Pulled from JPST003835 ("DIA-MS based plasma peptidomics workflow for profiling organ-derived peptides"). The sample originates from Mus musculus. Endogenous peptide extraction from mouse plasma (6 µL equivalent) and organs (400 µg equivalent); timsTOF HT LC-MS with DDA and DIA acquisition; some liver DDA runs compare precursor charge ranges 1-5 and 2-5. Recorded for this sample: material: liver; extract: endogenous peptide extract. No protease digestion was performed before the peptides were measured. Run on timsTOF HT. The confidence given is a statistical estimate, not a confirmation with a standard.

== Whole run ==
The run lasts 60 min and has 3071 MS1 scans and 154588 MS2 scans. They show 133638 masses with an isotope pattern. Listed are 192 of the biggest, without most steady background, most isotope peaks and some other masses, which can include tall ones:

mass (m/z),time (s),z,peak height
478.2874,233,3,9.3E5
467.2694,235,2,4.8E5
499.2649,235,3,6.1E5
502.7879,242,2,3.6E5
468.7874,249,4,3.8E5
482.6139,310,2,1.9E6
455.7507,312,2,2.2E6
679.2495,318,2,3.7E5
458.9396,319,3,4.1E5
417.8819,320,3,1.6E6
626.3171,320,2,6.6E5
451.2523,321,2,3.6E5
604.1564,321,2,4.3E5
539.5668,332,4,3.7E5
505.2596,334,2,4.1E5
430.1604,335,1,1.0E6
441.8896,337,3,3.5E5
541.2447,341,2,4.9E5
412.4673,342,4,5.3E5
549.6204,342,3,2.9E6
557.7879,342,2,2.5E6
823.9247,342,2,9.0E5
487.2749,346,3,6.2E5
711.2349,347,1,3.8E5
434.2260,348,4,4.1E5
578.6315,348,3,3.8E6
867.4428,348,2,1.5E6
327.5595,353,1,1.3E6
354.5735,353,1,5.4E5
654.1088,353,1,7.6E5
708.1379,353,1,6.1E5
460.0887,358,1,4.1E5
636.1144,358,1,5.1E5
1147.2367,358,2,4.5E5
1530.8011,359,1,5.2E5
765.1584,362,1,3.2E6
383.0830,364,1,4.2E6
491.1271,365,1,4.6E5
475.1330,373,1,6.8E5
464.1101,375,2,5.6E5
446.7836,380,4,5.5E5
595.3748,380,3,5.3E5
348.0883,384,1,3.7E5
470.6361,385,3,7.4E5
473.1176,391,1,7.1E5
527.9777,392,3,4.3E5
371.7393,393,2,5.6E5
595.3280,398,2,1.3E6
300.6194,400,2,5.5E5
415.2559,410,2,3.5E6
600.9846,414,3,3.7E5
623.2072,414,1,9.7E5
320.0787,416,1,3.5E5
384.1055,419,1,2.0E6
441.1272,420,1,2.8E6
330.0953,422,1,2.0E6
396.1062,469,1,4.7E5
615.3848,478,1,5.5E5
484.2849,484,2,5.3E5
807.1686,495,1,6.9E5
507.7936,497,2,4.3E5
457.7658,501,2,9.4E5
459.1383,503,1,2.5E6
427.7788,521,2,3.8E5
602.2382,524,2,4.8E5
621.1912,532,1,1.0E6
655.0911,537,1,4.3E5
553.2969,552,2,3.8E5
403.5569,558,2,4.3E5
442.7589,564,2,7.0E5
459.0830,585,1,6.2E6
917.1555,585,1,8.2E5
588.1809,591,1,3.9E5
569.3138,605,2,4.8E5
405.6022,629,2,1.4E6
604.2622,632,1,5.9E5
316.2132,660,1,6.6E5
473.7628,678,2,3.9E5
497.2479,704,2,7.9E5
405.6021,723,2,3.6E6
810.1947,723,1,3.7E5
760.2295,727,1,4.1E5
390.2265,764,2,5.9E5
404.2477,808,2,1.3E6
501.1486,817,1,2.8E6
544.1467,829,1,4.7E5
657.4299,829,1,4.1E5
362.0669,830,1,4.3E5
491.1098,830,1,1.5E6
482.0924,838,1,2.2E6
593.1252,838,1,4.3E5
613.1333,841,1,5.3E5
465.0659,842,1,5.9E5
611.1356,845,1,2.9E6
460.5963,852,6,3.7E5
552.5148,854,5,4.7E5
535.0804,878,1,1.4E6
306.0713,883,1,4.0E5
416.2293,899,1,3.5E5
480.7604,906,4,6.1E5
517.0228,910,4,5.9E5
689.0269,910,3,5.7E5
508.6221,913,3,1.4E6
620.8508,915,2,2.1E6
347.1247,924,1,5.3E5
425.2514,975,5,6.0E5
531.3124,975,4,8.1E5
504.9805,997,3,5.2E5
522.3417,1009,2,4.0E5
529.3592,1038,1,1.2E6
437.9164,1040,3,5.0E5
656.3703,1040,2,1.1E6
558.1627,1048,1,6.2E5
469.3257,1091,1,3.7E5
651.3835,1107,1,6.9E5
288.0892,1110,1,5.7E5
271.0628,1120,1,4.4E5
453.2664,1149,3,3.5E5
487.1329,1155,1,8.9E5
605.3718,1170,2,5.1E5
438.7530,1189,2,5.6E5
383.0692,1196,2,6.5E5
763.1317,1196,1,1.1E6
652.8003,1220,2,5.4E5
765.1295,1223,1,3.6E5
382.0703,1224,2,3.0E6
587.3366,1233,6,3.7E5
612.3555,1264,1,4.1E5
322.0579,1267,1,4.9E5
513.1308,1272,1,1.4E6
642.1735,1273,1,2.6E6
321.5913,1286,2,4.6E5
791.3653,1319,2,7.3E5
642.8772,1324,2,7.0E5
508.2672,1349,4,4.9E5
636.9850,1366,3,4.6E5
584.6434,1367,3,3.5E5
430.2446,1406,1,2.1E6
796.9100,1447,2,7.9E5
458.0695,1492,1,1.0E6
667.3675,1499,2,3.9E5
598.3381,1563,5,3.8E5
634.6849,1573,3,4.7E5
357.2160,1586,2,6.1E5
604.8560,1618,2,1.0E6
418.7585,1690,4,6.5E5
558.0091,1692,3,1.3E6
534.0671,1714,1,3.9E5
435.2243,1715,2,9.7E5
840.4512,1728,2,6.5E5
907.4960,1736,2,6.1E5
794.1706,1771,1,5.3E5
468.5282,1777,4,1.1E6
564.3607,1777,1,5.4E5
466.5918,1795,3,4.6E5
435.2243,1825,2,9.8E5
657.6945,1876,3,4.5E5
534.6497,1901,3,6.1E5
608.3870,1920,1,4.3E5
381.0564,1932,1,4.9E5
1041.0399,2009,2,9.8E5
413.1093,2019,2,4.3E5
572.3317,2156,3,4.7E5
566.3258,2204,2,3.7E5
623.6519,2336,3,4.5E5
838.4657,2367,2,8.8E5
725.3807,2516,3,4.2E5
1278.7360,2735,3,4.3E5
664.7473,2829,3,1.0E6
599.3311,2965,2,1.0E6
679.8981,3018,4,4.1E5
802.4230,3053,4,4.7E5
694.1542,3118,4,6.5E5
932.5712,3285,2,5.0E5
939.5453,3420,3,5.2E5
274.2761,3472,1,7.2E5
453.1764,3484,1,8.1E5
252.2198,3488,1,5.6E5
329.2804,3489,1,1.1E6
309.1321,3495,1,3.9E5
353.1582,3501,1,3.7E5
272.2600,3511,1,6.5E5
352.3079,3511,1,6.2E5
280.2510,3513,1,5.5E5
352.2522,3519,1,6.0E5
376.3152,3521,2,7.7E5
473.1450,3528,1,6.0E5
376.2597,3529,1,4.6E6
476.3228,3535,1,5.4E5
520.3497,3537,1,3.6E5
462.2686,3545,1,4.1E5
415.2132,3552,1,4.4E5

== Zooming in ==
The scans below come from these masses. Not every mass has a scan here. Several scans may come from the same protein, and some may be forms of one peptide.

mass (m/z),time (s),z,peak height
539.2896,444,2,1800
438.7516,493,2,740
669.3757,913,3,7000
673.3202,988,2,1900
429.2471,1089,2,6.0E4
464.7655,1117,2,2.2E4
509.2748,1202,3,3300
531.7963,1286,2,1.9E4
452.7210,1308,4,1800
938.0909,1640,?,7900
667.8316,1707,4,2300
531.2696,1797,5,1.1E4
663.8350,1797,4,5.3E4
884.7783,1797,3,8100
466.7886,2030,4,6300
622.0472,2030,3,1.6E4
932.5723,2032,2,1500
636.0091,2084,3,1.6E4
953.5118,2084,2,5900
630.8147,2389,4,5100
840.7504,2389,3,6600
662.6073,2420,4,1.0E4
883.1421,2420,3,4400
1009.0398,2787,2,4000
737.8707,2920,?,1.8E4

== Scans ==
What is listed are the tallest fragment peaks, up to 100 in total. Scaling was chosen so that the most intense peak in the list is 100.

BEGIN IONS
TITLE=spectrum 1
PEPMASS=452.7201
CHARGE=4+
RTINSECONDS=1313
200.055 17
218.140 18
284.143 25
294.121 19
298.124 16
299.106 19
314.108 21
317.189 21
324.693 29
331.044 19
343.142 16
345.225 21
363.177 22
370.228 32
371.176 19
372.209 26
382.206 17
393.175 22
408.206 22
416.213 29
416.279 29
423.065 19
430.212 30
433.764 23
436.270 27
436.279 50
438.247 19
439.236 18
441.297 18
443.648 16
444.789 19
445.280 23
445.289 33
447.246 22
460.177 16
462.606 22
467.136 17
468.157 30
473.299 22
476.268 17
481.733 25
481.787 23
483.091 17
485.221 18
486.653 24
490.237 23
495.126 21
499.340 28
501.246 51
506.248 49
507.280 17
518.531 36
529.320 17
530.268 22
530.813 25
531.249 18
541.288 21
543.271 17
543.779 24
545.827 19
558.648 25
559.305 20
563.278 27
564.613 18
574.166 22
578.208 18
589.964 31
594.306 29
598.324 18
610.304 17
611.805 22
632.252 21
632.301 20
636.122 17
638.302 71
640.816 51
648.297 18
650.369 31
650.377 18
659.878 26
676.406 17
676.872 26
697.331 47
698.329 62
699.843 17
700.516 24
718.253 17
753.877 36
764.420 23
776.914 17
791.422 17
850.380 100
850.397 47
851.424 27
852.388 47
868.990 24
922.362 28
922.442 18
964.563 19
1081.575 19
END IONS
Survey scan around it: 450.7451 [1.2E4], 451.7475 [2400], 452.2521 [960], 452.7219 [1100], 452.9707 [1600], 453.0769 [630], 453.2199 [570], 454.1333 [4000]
Peak annotations: y3 +YRY = 501.246, y4 +H = 638.302, y6 +PD = 850.380, y8^2 +FK = 563.278, y9^2 +P = 611.805, y9^3 = 408.206, y11^2 +NG = 697.331, y12^2 +I = 753.877
Best candidate: GM[+15.9949]PINGPFKPDHYRY (0.90)

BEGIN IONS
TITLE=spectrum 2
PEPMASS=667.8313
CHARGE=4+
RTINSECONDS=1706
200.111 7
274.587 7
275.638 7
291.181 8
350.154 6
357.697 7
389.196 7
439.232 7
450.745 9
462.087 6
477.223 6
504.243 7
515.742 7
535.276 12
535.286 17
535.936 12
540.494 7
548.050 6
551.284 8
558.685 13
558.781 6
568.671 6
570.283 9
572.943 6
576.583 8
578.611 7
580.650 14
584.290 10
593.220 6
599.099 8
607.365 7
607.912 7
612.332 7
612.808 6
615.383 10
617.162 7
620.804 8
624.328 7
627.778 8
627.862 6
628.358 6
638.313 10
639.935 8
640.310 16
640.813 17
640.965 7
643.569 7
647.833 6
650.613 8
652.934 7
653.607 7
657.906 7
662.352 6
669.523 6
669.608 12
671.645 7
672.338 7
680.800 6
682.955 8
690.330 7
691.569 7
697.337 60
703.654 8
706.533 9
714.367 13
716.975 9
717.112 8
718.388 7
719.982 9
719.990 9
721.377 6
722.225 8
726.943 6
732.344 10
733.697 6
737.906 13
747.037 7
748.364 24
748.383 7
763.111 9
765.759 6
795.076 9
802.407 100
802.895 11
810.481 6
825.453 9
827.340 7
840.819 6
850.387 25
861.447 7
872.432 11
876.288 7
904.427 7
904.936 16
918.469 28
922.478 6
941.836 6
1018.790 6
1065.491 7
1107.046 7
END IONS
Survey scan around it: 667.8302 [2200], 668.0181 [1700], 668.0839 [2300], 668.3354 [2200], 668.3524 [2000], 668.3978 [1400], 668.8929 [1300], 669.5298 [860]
Against scan 1, this peptide measures about 860.44 Da heavier. Shared peaks include that scan's y4, y6 and y11^2.
Peak annotations: y4 = 638.313, y6 +PD = 850.387, y10^2 = 640.310, y11^2 +N = 697.337, y13^2 +PI = 802.407, y13^3 = 535.276, y14^3 +M[+15.9949] = 584.290, y15^2 +G = 904.427, b6 = 748.364, b7 +L = 861.447, b8 +G = 918.469, b9 +M[+15.9949] = 1065.491, y15-CH4SO^2 = 872.432, b4-H2O = 439.232, y10^2 13C = 640.813
Best candidate: EKQAQYLGM[+15.9949]PINGPFKPDHYRY (0.90)

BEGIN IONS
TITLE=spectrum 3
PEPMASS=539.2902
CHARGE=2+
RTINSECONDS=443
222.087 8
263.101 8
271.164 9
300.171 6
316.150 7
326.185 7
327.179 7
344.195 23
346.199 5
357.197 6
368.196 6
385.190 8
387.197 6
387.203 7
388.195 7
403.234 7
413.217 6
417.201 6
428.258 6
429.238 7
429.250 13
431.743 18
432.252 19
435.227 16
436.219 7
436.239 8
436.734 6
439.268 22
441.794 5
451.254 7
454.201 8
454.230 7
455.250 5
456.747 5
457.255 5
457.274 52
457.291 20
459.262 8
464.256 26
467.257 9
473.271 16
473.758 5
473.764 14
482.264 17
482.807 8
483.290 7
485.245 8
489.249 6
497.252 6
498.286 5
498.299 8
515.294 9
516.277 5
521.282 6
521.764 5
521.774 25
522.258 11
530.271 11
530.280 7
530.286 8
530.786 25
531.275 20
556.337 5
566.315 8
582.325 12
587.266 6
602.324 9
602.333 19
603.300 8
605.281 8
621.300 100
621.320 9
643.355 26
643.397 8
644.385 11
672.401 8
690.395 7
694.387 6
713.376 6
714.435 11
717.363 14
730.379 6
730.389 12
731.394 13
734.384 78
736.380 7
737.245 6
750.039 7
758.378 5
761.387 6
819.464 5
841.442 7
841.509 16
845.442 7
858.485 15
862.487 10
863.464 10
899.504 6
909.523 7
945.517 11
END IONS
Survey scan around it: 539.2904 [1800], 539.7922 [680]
Peak annotations: y4 = 435.227, y5 +W = 621.300, y6 +I = 734.384, y7 +K = 862.487, y7^2 = 431.743, y8^2 +A = 467.257, b4 = 344.195, b5 +I = 457.274, b6 +W = 643.355, b7 +S = 730.389, b8 +K = 858.485, b9 +S = 945.517, y6-NH3 = 717.363, y7-NH3 = 845.442, b4-H2O = 326.185, b5-H2O = 439.268, b9-H2O^2 = 464.256, precursor-H2O^2 = 530.280, internal IW = 300.171, internal IWS = 387.203, internal WSKS = 489.249
Best candidate: GSAKIWSKSN (0.99)

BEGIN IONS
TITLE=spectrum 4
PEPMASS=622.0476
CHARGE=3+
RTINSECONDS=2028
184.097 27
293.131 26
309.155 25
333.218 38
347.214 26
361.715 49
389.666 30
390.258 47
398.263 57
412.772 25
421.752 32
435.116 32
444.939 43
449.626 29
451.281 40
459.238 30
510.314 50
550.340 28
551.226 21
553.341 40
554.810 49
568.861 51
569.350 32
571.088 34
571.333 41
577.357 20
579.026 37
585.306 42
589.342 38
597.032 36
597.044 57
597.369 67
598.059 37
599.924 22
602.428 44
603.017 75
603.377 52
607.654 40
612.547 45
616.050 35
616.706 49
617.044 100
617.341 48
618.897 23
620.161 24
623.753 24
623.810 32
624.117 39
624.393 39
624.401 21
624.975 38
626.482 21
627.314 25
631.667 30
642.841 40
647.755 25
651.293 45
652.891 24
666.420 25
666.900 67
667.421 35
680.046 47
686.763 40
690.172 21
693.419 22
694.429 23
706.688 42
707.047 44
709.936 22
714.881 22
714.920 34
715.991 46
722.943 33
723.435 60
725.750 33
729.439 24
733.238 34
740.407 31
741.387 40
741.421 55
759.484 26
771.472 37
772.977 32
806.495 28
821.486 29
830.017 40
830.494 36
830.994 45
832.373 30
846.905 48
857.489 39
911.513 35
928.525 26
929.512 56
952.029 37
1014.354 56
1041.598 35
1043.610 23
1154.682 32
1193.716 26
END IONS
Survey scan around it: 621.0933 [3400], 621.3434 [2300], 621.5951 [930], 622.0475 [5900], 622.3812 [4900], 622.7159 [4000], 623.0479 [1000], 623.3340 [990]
Peak annotations: y8 = 857.489, y9 +A = 928.525, y10 +L = 1041.598, y11 +L = 1154.682, b5 = 597.369, b11 = 1193.716, b6-NH3 = 693.419, b6-NH3^2 = 347.214, b7-NH3 = 806.495, b12-NH3^2 = 666.900, b13-H2O^2 = 722.943, b13-NH3^2 = 723.435, b14-NH3^2 = 772.977, precursor-H2O^3 = 616.050
Best candidate: NGRRIILLAEGRLVNLG (0.90)

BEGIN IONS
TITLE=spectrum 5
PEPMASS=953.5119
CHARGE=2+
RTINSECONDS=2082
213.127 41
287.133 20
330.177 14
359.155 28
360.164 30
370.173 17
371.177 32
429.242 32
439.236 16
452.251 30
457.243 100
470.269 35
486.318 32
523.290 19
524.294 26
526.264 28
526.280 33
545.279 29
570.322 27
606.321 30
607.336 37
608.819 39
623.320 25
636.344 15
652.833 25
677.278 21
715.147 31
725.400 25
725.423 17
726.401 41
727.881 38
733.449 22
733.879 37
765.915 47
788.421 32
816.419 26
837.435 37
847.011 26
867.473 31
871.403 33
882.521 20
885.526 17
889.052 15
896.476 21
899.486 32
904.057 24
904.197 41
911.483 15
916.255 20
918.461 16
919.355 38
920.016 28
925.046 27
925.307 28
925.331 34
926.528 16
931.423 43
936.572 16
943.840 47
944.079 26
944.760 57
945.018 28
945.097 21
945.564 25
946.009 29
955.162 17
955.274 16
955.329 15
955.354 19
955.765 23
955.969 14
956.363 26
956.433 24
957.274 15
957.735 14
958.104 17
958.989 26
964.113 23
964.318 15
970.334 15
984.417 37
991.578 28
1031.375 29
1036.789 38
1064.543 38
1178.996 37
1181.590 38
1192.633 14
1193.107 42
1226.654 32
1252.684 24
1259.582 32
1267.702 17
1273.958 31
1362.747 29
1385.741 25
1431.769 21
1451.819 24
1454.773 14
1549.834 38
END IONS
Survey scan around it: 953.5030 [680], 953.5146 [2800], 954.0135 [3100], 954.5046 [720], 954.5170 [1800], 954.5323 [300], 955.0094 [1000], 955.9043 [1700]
Peak annotations: y4 = 452.251, y5 +A = 523.290, y12 = 1362.747, y13^2 +S = 725.400, y16^2 +NAV = 867.473, b3 +ATN = 287.133, b5 +AV = 457.243, b9 = 882.521, b12 +EQI = 1252.684, b14 +MA = 1454.773, b14^2 = 727.881, y13-H2O = 1431.769, y14-H2O^2 = 765.915, b5-H2O = 439.236, b6-H2O = 526.264, b7-H2O = 623.320
Best candidate: ATNAVSPLKEQIMAFASK (0.90)

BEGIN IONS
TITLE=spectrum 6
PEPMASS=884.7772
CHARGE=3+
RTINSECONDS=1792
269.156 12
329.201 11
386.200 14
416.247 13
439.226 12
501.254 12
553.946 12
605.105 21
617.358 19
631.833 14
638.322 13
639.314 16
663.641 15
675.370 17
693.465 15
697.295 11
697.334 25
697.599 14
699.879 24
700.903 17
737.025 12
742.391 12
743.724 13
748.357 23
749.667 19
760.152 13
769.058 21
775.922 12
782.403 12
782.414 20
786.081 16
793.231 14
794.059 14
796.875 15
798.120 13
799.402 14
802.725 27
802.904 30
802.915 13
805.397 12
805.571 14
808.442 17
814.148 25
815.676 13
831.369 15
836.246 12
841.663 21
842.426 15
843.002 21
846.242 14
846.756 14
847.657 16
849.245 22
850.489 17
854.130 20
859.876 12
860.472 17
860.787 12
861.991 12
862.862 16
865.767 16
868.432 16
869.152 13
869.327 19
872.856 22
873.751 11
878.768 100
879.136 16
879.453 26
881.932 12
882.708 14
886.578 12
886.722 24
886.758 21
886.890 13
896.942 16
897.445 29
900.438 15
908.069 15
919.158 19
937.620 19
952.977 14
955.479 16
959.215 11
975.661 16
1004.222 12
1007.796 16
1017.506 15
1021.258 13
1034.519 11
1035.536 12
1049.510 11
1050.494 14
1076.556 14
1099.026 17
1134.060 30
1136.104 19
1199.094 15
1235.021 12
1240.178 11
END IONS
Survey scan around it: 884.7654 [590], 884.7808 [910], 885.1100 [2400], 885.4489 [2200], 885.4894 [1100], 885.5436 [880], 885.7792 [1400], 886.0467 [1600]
Compared with scan 2, this peptide measures about 15.99 Da lighter. Shared peaks include scan 2's b6 and y11^2. Moved by the same mass: that scan's b9 to 1049.510.
Peak annotations: y3 +YRY = 501.254, y11^2 = 697.334, y16^2 = 952.977, y17^2 +Y = 1034.519, y19^2 +AQ = 1134.060, b3 +EKQ = 386.200, b6 +AQY = 748.357, b9 +LGM = 1049.510, b19^2 = 1076.556, b4-H2O = 439.226, precursor-H2O^3 = 878.768
Best candidate: EKQAQYLGMPINGPFKPDHYRY (0.90)

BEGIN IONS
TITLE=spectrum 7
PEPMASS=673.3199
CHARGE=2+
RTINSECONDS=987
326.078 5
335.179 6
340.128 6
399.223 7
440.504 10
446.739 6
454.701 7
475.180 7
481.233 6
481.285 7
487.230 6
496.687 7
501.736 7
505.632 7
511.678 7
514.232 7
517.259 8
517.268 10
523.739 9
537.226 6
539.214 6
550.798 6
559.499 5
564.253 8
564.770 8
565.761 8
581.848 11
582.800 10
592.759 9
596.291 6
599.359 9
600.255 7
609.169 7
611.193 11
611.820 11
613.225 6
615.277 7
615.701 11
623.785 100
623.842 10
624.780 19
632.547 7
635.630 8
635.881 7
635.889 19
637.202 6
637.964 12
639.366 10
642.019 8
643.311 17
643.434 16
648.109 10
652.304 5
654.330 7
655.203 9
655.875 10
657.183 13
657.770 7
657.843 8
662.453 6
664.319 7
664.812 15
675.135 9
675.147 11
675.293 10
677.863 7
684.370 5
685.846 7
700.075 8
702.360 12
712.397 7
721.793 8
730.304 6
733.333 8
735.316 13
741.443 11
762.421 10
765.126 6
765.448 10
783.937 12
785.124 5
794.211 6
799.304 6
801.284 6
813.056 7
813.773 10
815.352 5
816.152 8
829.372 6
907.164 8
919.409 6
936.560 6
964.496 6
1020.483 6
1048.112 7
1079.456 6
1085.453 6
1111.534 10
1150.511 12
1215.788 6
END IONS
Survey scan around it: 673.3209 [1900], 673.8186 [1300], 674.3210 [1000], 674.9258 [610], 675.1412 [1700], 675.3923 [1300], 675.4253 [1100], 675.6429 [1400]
Peak annotations: y5 = 517.259, y7 +TD = 733.333, y8 +W = 919.409, y11^2 +PET = 623.785, b7 = 829.372, b10 +GPK = 1111.534, y9-H2O^2 = 501.736, y11-NH3^2 = 615.277, precursor-H2O^2 = 664.319, precursor-NH3^2 = 664.812
Best candidate: VPETWTDGPKDT (0.99)

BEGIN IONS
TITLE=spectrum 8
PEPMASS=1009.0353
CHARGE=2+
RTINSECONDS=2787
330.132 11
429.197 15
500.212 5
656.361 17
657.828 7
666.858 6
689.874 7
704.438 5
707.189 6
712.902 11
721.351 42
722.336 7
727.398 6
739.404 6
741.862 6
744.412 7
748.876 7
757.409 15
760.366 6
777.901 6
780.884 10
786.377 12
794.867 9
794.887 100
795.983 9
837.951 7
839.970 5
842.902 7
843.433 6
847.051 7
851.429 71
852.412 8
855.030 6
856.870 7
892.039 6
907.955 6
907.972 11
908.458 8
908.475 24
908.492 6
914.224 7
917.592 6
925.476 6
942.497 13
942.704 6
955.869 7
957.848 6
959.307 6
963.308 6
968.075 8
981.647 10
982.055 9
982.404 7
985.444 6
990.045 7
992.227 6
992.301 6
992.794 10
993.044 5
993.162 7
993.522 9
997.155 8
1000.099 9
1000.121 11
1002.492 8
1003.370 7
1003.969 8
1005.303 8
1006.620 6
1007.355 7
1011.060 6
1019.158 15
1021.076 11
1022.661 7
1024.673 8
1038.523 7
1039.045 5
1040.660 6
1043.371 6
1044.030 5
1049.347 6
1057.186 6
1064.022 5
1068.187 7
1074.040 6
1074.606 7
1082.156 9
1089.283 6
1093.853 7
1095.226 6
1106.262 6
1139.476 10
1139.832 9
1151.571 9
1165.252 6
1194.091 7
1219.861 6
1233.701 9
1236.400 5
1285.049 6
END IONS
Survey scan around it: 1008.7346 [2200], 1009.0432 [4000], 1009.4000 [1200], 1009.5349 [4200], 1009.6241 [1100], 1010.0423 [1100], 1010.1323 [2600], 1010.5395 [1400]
Peak annotations: y6 = 704.438, b3 +[+42.0106]-SAE = 330.132, b4 +V = 429.197, b6 +KV = 656.361, b7 +T = 757.409, b9 +GQ = 942.497, b13^2 = 721.351, b14^2 +F = 794.887, b15^2 +L = 851.429, b16^2 +L = 907.972, b7-H2O = 739.404, b9-NH3 = 925.476, b10-H2O = 1038.523, b14-NH3^2 = 786.377, b15-NH3^2 = 842.902, internal QNQE = 500.212, b16^2 13C = 908.475
Best candidate: [+42.0106]-SAEVKVTGQNQEQFLLLA (0.99)

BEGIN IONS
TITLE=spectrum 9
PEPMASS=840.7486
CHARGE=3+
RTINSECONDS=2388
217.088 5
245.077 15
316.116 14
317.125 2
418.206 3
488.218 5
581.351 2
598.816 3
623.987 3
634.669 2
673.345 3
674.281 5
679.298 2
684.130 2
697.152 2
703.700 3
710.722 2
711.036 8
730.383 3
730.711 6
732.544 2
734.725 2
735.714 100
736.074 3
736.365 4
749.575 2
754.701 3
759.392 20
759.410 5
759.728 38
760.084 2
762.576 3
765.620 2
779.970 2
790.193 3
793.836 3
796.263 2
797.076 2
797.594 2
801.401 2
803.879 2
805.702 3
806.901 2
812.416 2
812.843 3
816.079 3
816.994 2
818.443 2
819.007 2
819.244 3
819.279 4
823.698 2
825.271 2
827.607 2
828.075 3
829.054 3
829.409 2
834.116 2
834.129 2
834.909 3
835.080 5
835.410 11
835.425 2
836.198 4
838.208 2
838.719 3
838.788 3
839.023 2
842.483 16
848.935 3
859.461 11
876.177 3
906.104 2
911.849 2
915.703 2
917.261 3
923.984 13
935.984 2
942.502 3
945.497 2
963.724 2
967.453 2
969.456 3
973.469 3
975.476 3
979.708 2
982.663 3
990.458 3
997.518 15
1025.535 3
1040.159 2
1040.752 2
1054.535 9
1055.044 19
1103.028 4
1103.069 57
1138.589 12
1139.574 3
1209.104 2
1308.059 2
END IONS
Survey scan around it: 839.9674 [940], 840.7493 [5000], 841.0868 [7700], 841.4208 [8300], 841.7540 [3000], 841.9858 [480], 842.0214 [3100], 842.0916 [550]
Peak annotations: y15^2 = 859.461, y16^2 +E = 923.984, y17^2 +F = 997.518, y18^2 +N = 1054.535, y19^2 +P = 1103.069, y19^3 = 735.714, y20^2 +A = 1138.589, y20^3 = 759.392, b2 +DE = 245.077, b3 +A = 316.116, b6 +PNF = 674.281, precursor-NH3^3 = 835.080, internal PNFE = 488.218, y20^3 13C = 759.728, precursor-NH3^3 13C = 835.410, y18^2 13C = 1055.044
Best candidate: DEAPNFEANTTIGRIRFHDFLG (0.90)

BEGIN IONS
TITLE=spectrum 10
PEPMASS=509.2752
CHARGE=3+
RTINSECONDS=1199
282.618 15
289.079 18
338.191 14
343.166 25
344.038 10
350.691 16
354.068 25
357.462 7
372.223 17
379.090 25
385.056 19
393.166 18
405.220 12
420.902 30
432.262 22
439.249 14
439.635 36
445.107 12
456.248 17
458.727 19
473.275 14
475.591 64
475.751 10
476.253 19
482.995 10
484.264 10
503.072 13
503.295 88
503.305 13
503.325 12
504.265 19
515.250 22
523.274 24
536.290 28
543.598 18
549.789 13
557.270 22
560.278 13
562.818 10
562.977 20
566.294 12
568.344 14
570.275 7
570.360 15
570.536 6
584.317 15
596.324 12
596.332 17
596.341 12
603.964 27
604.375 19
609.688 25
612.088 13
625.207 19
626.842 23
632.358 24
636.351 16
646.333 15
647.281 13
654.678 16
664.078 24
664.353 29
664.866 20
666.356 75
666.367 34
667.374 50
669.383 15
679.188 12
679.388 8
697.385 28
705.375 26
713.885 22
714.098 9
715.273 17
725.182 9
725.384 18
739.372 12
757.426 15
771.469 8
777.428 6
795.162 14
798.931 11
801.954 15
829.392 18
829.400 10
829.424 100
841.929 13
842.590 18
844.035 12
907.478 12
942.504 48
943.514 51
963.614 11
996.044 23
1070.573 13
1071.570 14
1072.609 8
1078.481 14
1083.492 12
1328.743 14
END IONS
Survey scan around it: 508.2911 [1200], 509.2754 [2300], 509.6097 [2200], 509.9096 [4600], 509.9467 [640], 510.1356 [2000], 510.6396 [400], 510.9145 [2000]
Peak annotations: y3 +KRE = 432.262, y4 +A = 503.295, y5 +Y = 666.356, y6 +Y = 829.424, y7 +L = 942.504, y8 +Q = 1070.573, y11^2 +GSI = 664.353, y12^3 +P = 475.591, b4 = 343.166, b5 +I = 456.248, b7 +QL = 697.385, y10-H2O^2 = 626.842, b6-H2O = 566.294, b7-H2O = 679.388, internal PGSIQL = 596.341, y7 13C = 943.514, y8 13C = 1071.570
Best candidate: TPGSIQLYYAKRE (0.99)

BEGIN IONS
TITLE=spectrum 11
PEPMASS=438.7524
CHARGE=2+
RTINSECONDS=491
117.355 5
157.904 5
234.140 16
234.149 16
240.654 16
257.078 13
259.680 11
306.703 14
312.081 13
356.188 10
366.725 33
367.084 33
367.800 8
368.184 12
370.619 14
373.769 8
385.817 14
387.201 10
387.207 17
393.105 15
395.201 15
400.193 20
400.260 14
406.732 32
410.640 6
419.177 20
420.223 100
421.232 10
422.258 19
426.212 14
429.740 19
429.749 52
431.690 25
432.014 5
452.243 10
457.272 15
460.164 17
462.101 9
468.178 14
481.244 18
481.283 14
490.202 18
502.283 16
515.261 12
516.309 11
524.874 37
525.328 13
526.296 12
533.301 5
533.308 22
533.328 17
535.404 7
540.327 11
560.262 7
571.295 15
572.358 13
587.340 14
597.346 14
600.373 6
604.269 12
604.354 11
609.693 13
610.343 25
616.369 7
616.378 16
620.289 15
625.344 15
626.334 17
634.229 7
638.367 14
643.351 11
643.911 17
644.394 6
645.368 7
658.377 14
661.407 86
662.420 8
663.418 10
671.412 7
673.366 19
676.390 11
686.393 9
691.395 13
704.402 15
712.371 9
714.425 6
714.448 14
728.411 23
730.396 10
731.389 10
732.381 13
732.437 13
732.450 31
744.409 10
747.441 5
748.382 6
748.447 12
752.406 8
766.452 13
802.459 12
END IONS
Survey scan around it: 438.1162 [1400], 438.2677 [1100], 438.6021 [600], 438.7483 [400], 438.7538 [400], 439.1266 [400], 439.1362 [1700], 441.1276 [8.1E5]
Relative to scan 3, the neutral mass is about 201.08 Da lighter. The peaks in common include that scan's b5, b6 and b7. Shifted by that mass, divided by the ion's charge: that scan's y5 to 420.223 (y3 here), y6 to 533.308 (y4 here), y7 to 661.407 (y5 here), y8^2 to 366.725 (y6^2 here).
Peak annotations: y2 +SK = 234.140, y3 +W = 420.223, y4 +I = 533.308, y5 +K = 661.407, y6 +A = 732.437, y6^2 = 366.725, b5 = 457.272, b6 +W = 643.351, b7 +S = 730.396, y6-H2O = 714.425, y7-NH3 = 802.459, b6-H2O = 625.344, b6-NH3 = 626.334, b7-H2O = 712.371, precursor-H2O^2 = 429.749, internal IWS = 387.201
Best candidate: GSAKIWSK (0.99)

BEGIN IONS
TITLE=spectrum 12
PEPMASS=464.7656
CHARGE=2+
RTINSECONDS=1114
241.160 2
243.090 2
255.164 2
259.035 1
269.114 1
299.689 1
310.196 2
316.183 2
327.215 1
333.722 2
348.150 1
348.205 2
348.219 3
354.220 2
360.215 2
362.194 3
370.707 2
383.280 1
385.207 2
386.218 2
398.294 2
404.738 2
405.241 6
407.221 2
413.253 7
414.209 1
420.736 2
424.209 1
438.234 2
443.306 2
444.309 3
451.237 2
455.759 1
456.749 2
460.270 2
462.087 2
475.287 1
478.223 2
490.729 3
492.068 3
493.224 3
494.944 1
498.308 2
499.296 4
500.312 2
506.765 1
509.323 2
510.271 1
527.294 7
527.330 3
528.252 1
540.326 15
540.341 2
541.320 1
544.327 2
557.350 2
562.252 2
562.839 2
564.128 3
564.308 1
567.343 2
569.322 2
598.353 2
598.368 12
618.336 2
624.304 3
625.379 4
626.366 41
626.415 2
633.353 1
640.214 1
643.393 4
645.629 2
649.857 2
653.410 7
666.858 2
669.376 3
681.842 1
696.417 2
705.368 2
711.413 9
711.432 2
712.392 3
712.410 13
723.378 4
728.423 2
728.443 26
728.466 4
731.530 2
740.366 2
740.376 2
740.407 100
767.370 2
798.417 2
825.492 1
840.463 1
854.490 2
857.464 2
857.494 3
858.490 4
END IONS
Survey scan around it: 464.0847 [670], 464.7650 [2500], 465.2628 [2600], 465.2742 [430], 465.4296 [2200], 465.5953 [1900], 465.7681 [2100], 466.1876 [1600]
Peak annotations: y7 = 728.443, b4 = 414.209, b5 +L = 527.294, b6 +V = 626.366, b7 +N = 740.407, b7^2 = 370.707, y4-NH3 = 385.207, y7-NH3 = 711.413, y8-NH3 = 840.463, y8-NH3^2 = 420.736, b5-NH3 = 510.271, b7-NH3 = 723.378, b7-NH3^2 = 362.194, a4 = 386.218, a5 = 499.296, a6 = 598.368, a7 = 712.410, precursor-H2O^2 = 455.759, internal GRL = 327.215
Best candidate: AEGRLVNLG (0.99)

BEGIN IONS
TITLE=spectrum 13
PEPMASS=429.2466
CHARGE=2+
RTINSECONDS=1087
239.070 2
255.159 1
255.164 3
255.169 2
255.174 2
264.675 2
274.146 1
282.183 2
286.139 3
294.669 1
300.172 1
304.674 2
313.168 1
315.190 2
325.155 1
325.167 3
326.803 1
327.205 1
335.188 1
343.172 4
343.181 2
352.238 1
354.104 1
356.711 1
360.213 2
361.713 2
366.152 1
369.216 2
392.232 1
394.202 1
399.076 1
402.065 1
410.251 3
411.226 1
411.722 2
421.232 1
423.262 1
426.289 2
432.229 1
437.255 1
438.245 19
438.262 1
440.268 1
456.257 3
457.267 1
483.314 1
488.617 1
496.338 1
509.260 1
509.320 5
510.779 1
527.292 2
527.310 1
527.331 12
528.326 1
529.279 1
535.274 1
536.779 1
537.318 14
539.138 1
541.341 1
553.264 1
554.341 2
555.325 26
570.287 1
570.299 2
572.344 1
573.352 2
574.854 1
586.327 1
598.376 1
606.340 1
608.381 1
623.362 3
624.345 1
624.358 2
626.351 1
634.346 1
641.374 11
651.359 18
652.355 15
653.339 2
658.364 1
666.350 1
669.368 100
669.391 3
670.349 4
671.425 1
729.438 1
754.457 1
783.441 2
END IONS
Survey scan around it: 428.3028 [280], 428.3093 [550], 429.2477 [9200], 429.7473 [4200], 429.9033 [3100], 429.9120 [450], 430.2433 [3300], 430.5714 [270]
Compared with scan 12, the neutral mass is about 71.04 Da lighter. Moved by the same mass, divided by the ion's charge: that scan's b4 to 343.172 (b3 here), b5 to 456.257 (b4 here), b6 to 555.325 (b5 here), b7 to 669.368 (b6 here), b7^2 to 335.188 (b6^2 here).
Peak annotations: y6 = 671.425, b3 +EGR = 343.172, b4 +L = 456.257, b5 +V = 555.325, b6 +N = 669.368, b6^2 = 335.188, y3-NH3 = 286.139, b4-H2O = 438.245, b5-H2O = 537.318, b6-H2O = 651.359, a5 = 527.331, a6 = 641.374, internal LVN = 327.205
Best candidate: EGRLVNLG (0.90)

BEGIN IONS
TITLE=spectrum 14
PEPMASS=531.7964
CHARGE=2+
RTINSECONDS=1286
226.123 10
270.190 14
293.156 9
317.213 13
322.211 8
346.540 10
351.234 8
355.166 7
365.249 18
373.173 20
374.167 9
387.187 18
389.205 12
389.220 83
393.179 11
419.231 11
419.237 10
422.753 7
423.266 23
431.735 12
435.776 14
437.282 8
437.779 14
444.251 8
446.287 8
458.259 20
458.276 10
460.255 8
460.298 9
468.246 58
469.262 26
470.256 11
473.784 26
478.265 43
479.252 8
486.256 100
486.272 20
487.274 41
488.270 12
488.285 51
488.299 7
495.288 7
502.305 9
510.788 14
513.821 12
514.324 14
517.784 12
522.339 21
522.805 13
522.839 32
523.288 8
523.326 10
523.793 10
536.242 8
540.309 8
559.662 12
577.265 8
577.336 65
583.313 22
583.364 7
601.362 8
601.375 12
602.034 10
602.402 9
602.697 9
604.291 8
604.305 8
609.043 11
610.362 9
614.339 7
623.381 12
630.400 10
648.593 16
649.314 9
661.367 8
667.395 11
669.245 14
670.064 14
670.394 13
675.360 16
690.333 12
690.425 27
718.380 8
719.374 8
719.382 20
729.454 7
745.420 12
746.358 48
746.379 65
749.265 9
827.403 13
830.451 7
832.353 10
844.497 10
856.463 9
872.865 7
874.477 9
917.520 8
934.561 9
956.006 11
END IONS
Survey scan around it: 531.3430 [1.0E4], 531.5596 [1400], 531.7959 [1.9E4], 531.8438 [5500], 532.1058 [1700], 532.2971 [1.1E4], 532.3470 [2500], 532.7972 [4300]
Peak annotations: y3 +KVA = 317.213, y5 +PY = 577.336, y6 +L = 690.425, b3 +[+42.0106]-SDK = 373.173, b4 +L = 486.256, b5 +P = 583.313, b6 +Y = 746.379, b7 +K = 874.477, b8^2 +V = 487.274, y8-H2O^2 = 458.276, b3-H2O = 355.166, b4-H2O = 468.246, b7-H2O = 856.463, b8-H2O^2 = 478.265, a6 = 718.380, precursor-NH3^2 = 523.288, internal PYK = 389.220, internal KLPY = 502.305
Best candidate: [+42.0106]-SDKLPYKVA (0.99)

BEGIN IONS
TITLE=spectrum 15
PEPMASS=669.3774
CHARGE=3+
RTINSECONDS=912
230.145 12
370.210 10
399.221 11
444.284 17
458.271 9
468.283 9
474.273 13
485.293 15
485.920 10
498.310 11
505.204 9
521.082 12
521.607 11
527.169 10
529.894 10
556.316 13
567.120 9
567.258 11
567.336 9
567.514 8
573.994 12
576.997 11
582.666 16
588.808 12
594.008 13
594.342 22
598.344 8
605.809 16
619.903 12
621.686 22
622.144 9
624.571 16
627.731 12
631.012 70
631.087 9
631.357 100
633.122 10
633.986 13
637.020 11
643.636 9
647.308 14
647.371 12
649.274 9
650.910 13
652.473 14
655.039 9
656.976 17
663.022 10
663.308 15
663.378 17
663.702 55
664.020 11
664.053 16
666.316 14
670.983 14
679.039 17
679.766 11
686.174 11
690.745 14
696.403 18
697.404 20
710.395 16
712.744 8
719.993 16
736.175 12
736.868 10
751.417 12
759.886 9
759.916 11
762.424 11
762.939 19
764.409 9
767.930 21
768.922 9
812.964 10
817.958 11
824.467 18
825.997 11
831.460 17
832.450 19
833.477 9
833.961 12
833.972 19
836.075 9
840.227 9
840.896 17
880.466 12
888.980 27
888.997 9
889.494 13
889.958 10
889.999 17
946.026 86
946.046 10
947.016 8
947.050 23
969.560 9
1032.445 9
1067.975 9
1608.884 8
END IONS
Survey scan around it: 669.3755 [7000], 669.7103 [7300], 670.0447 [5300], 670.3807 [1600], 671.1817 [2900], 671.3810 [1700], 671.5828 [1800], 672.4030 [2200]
Peak annotations: y10^2 = 647.371, y13^2 +PSG = 767.930, y14^2 +L = 824.467, y15^2 +E = 888.980, b9 = 969.560, b9^2 = 485.293, b14^2 = 833.477, b16^2 +PQ = 946.026, y12-H2O^2 = 710.395, y15-NH3^2 = 880.466, precursor-H2O^3 = 663.378, precursor-NH3^3 = 663.702
Best candidate: TKELPSGKKYLRYTPQP (0.90)

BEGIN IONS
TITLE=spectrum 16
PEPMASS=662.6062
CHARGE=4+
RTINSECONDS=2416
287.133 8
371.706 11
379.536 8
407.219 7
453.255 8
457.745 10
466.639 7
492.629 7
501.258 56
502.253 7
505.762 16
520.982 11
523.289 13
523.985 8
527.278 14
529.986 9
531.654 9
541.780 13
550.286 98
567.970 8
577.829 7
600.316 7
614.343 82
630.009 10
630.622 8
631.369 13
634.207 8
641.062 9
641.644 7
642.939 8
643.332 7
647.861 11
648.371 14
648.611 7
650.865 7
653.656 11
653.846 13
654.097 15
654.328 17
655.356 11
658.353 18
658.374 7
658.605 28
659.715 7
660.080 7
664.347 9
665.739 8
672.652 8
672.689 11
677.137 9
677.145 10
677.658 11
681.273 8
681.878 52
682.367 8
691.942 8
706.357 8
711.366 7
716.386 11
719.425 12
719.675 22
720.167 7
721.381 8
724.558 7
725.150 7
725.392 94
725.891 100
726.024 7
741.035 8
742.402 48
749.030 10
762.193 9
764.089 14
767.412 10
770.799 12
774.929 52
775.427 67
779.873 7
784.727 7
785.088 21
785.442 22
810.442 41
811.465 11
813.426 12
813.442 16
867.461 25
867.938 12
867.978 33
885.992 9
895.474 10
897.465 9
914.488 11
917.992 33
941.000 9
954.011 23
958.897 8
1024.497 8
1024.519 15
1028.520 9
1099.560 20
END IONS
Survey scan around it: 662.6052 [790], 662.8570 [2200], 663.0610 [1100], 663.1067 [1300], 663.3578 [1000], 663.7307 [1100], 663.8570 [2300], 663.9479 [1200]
Relative to scan 5, the neutral mass is about 741.39 Da heavier. Shared peaks include that scan's y5, y13^2 and y16^2. Shifted by that mass: that scan's b3 to 1028.520 (b9 here).
Peak annotations: y5 = 523.289, y6 +M = 654.328, y7 +I = 767.412, y8 +Q = 895.474, y9 +E = 1024.519, y12^2 +PLK = 681.878, y13^2 +S = 725.392, y14^2 +V = 774.929, y15^2 +A = 810.442, y16^2 +N = 867.461, y17^2 +T = 917.992, y20^3 +LQA = 716.386, b4 = 501.258, b5 +L = 614.343, b6 +Q = 742.402, b6^2 = 371.706, b7 +A = 813.442, b7^2 = 407.219, b8 +T = 914.488, b8^2 = 457.745, b9 +N = 1028.520, b10 +A = 1099.560, b10^2 = 550.286, b12^2 +VS = 643.332, b17^2 = 941.000, b8-NH3 = 897.465, b9-H2O^2 = 505.762, b10-NH3^2 = 541.780, b16-H2O^2 = 867.978, a7 = 785.442, precursor-NH3^4 = 658.353, internal ATN = 287.133, precursor-NH3^4 13C = 658.605, y13^2 13C = 725.891, y14^2 13C = 775.427
Best candidate: RTWGLQATNAVSPLKEQIMAFASK (0.99)

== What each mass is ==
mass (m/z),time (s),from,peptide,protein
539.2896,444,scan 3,GSAKIWSKSN,Cops7a
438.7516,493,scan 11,GSAKIWSK,Cops7a
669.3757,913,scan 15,TKELPSGKKYLRYTPQP,Prdx6
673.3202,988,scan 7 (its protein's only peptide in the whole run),VPETWTDGPKDT,Mrpl24 (rests on one peptide)
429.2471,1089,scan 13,EGRLVNLG,Ahcy
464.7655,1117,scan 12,AEGRLVNLG,Ahcy
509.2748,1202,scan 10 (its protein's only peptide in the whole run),TPGSIQLYYAKRE,Ghr (rests on one peptide)
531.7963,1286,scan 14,[+42.0106]-SDKLPYKVA,Ahcy
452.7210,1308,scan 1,GM[+15.9949]PINGPFKPDHYRY,Ahcy
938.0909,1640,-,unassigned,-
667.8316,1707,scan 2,EKQAQYLGM[+15.9949]PINGPFKPDHYRY,Ahcy
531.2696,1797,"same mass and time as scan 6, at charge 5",EKQAQYLGMPINGPFKPDHYRY,Ahcy
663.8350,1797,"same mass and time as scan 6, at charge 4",EKQAQYLGMPINGPFKPDHYRY,Ahcy
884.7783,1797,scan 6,EKQAQYLGMPINGPFKPDHYRY,Ahcy
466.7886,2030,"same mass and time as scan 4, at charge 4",NGRRIILLAEGRLVNLG,Ahcy
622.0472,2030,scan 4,NGRRIILLAEGRLVNLG,Ahcy
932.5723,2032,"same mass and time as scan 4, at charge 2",NGRRIILLAEGRLVNLG,Ahcy
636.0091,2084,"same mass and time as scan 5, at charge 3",ATNAVSPLKEQIMAFASK,Coq6
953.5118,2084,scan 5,ATNAVSPLKEQIMAFASK,Coq6
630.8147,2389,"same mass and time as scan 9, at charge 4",DEAPNFEANTTIGRIRFHDFLG,Prdx6
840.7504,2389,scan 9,DEAPNFEANTTIGRIRFHDFLG,Prdx6
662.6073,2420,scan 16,RTWGLQATNAVSPLKEQIMAFASK,Coq6
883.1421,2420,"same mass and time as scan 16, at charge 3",RTWGLQATNAVSPLKEQIMAFASK,Coq6
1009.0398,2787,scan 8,[+42.0106]-SAEVKVTGQNQEQFLLLA,Cops7a
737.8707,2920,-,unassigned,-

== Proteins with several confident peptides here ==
- Scans 1, 2, 4, 6, 12, 13 and 14: 6 peptides of Adenosylhomocysteinase (Ahcy, P50247). These scans cover residues 2-10, 332-348 and 411-432 of its 432 residues.
- Scans 3, 8 and 11: 3 peptides of COP9 signalosome complex subunit 7a (Cops7a, Q9CZ04). These scans cover residues 2-19 and 266-275 of its 275 residues.
- Scans 5 and 16: 2 peptides of Ubiquinone biosynthesis monooxygenase COQ6, mitochondrial (Coq6, Q8R1S0). These scans cover residues 453-476 of its 476 residues.
- Scans 9 and 15: 2 peptides of Peroxiredoxin-6 (Prdx6, O08709). These scans cover residues 9-30 and 208-224 of its 224 residues.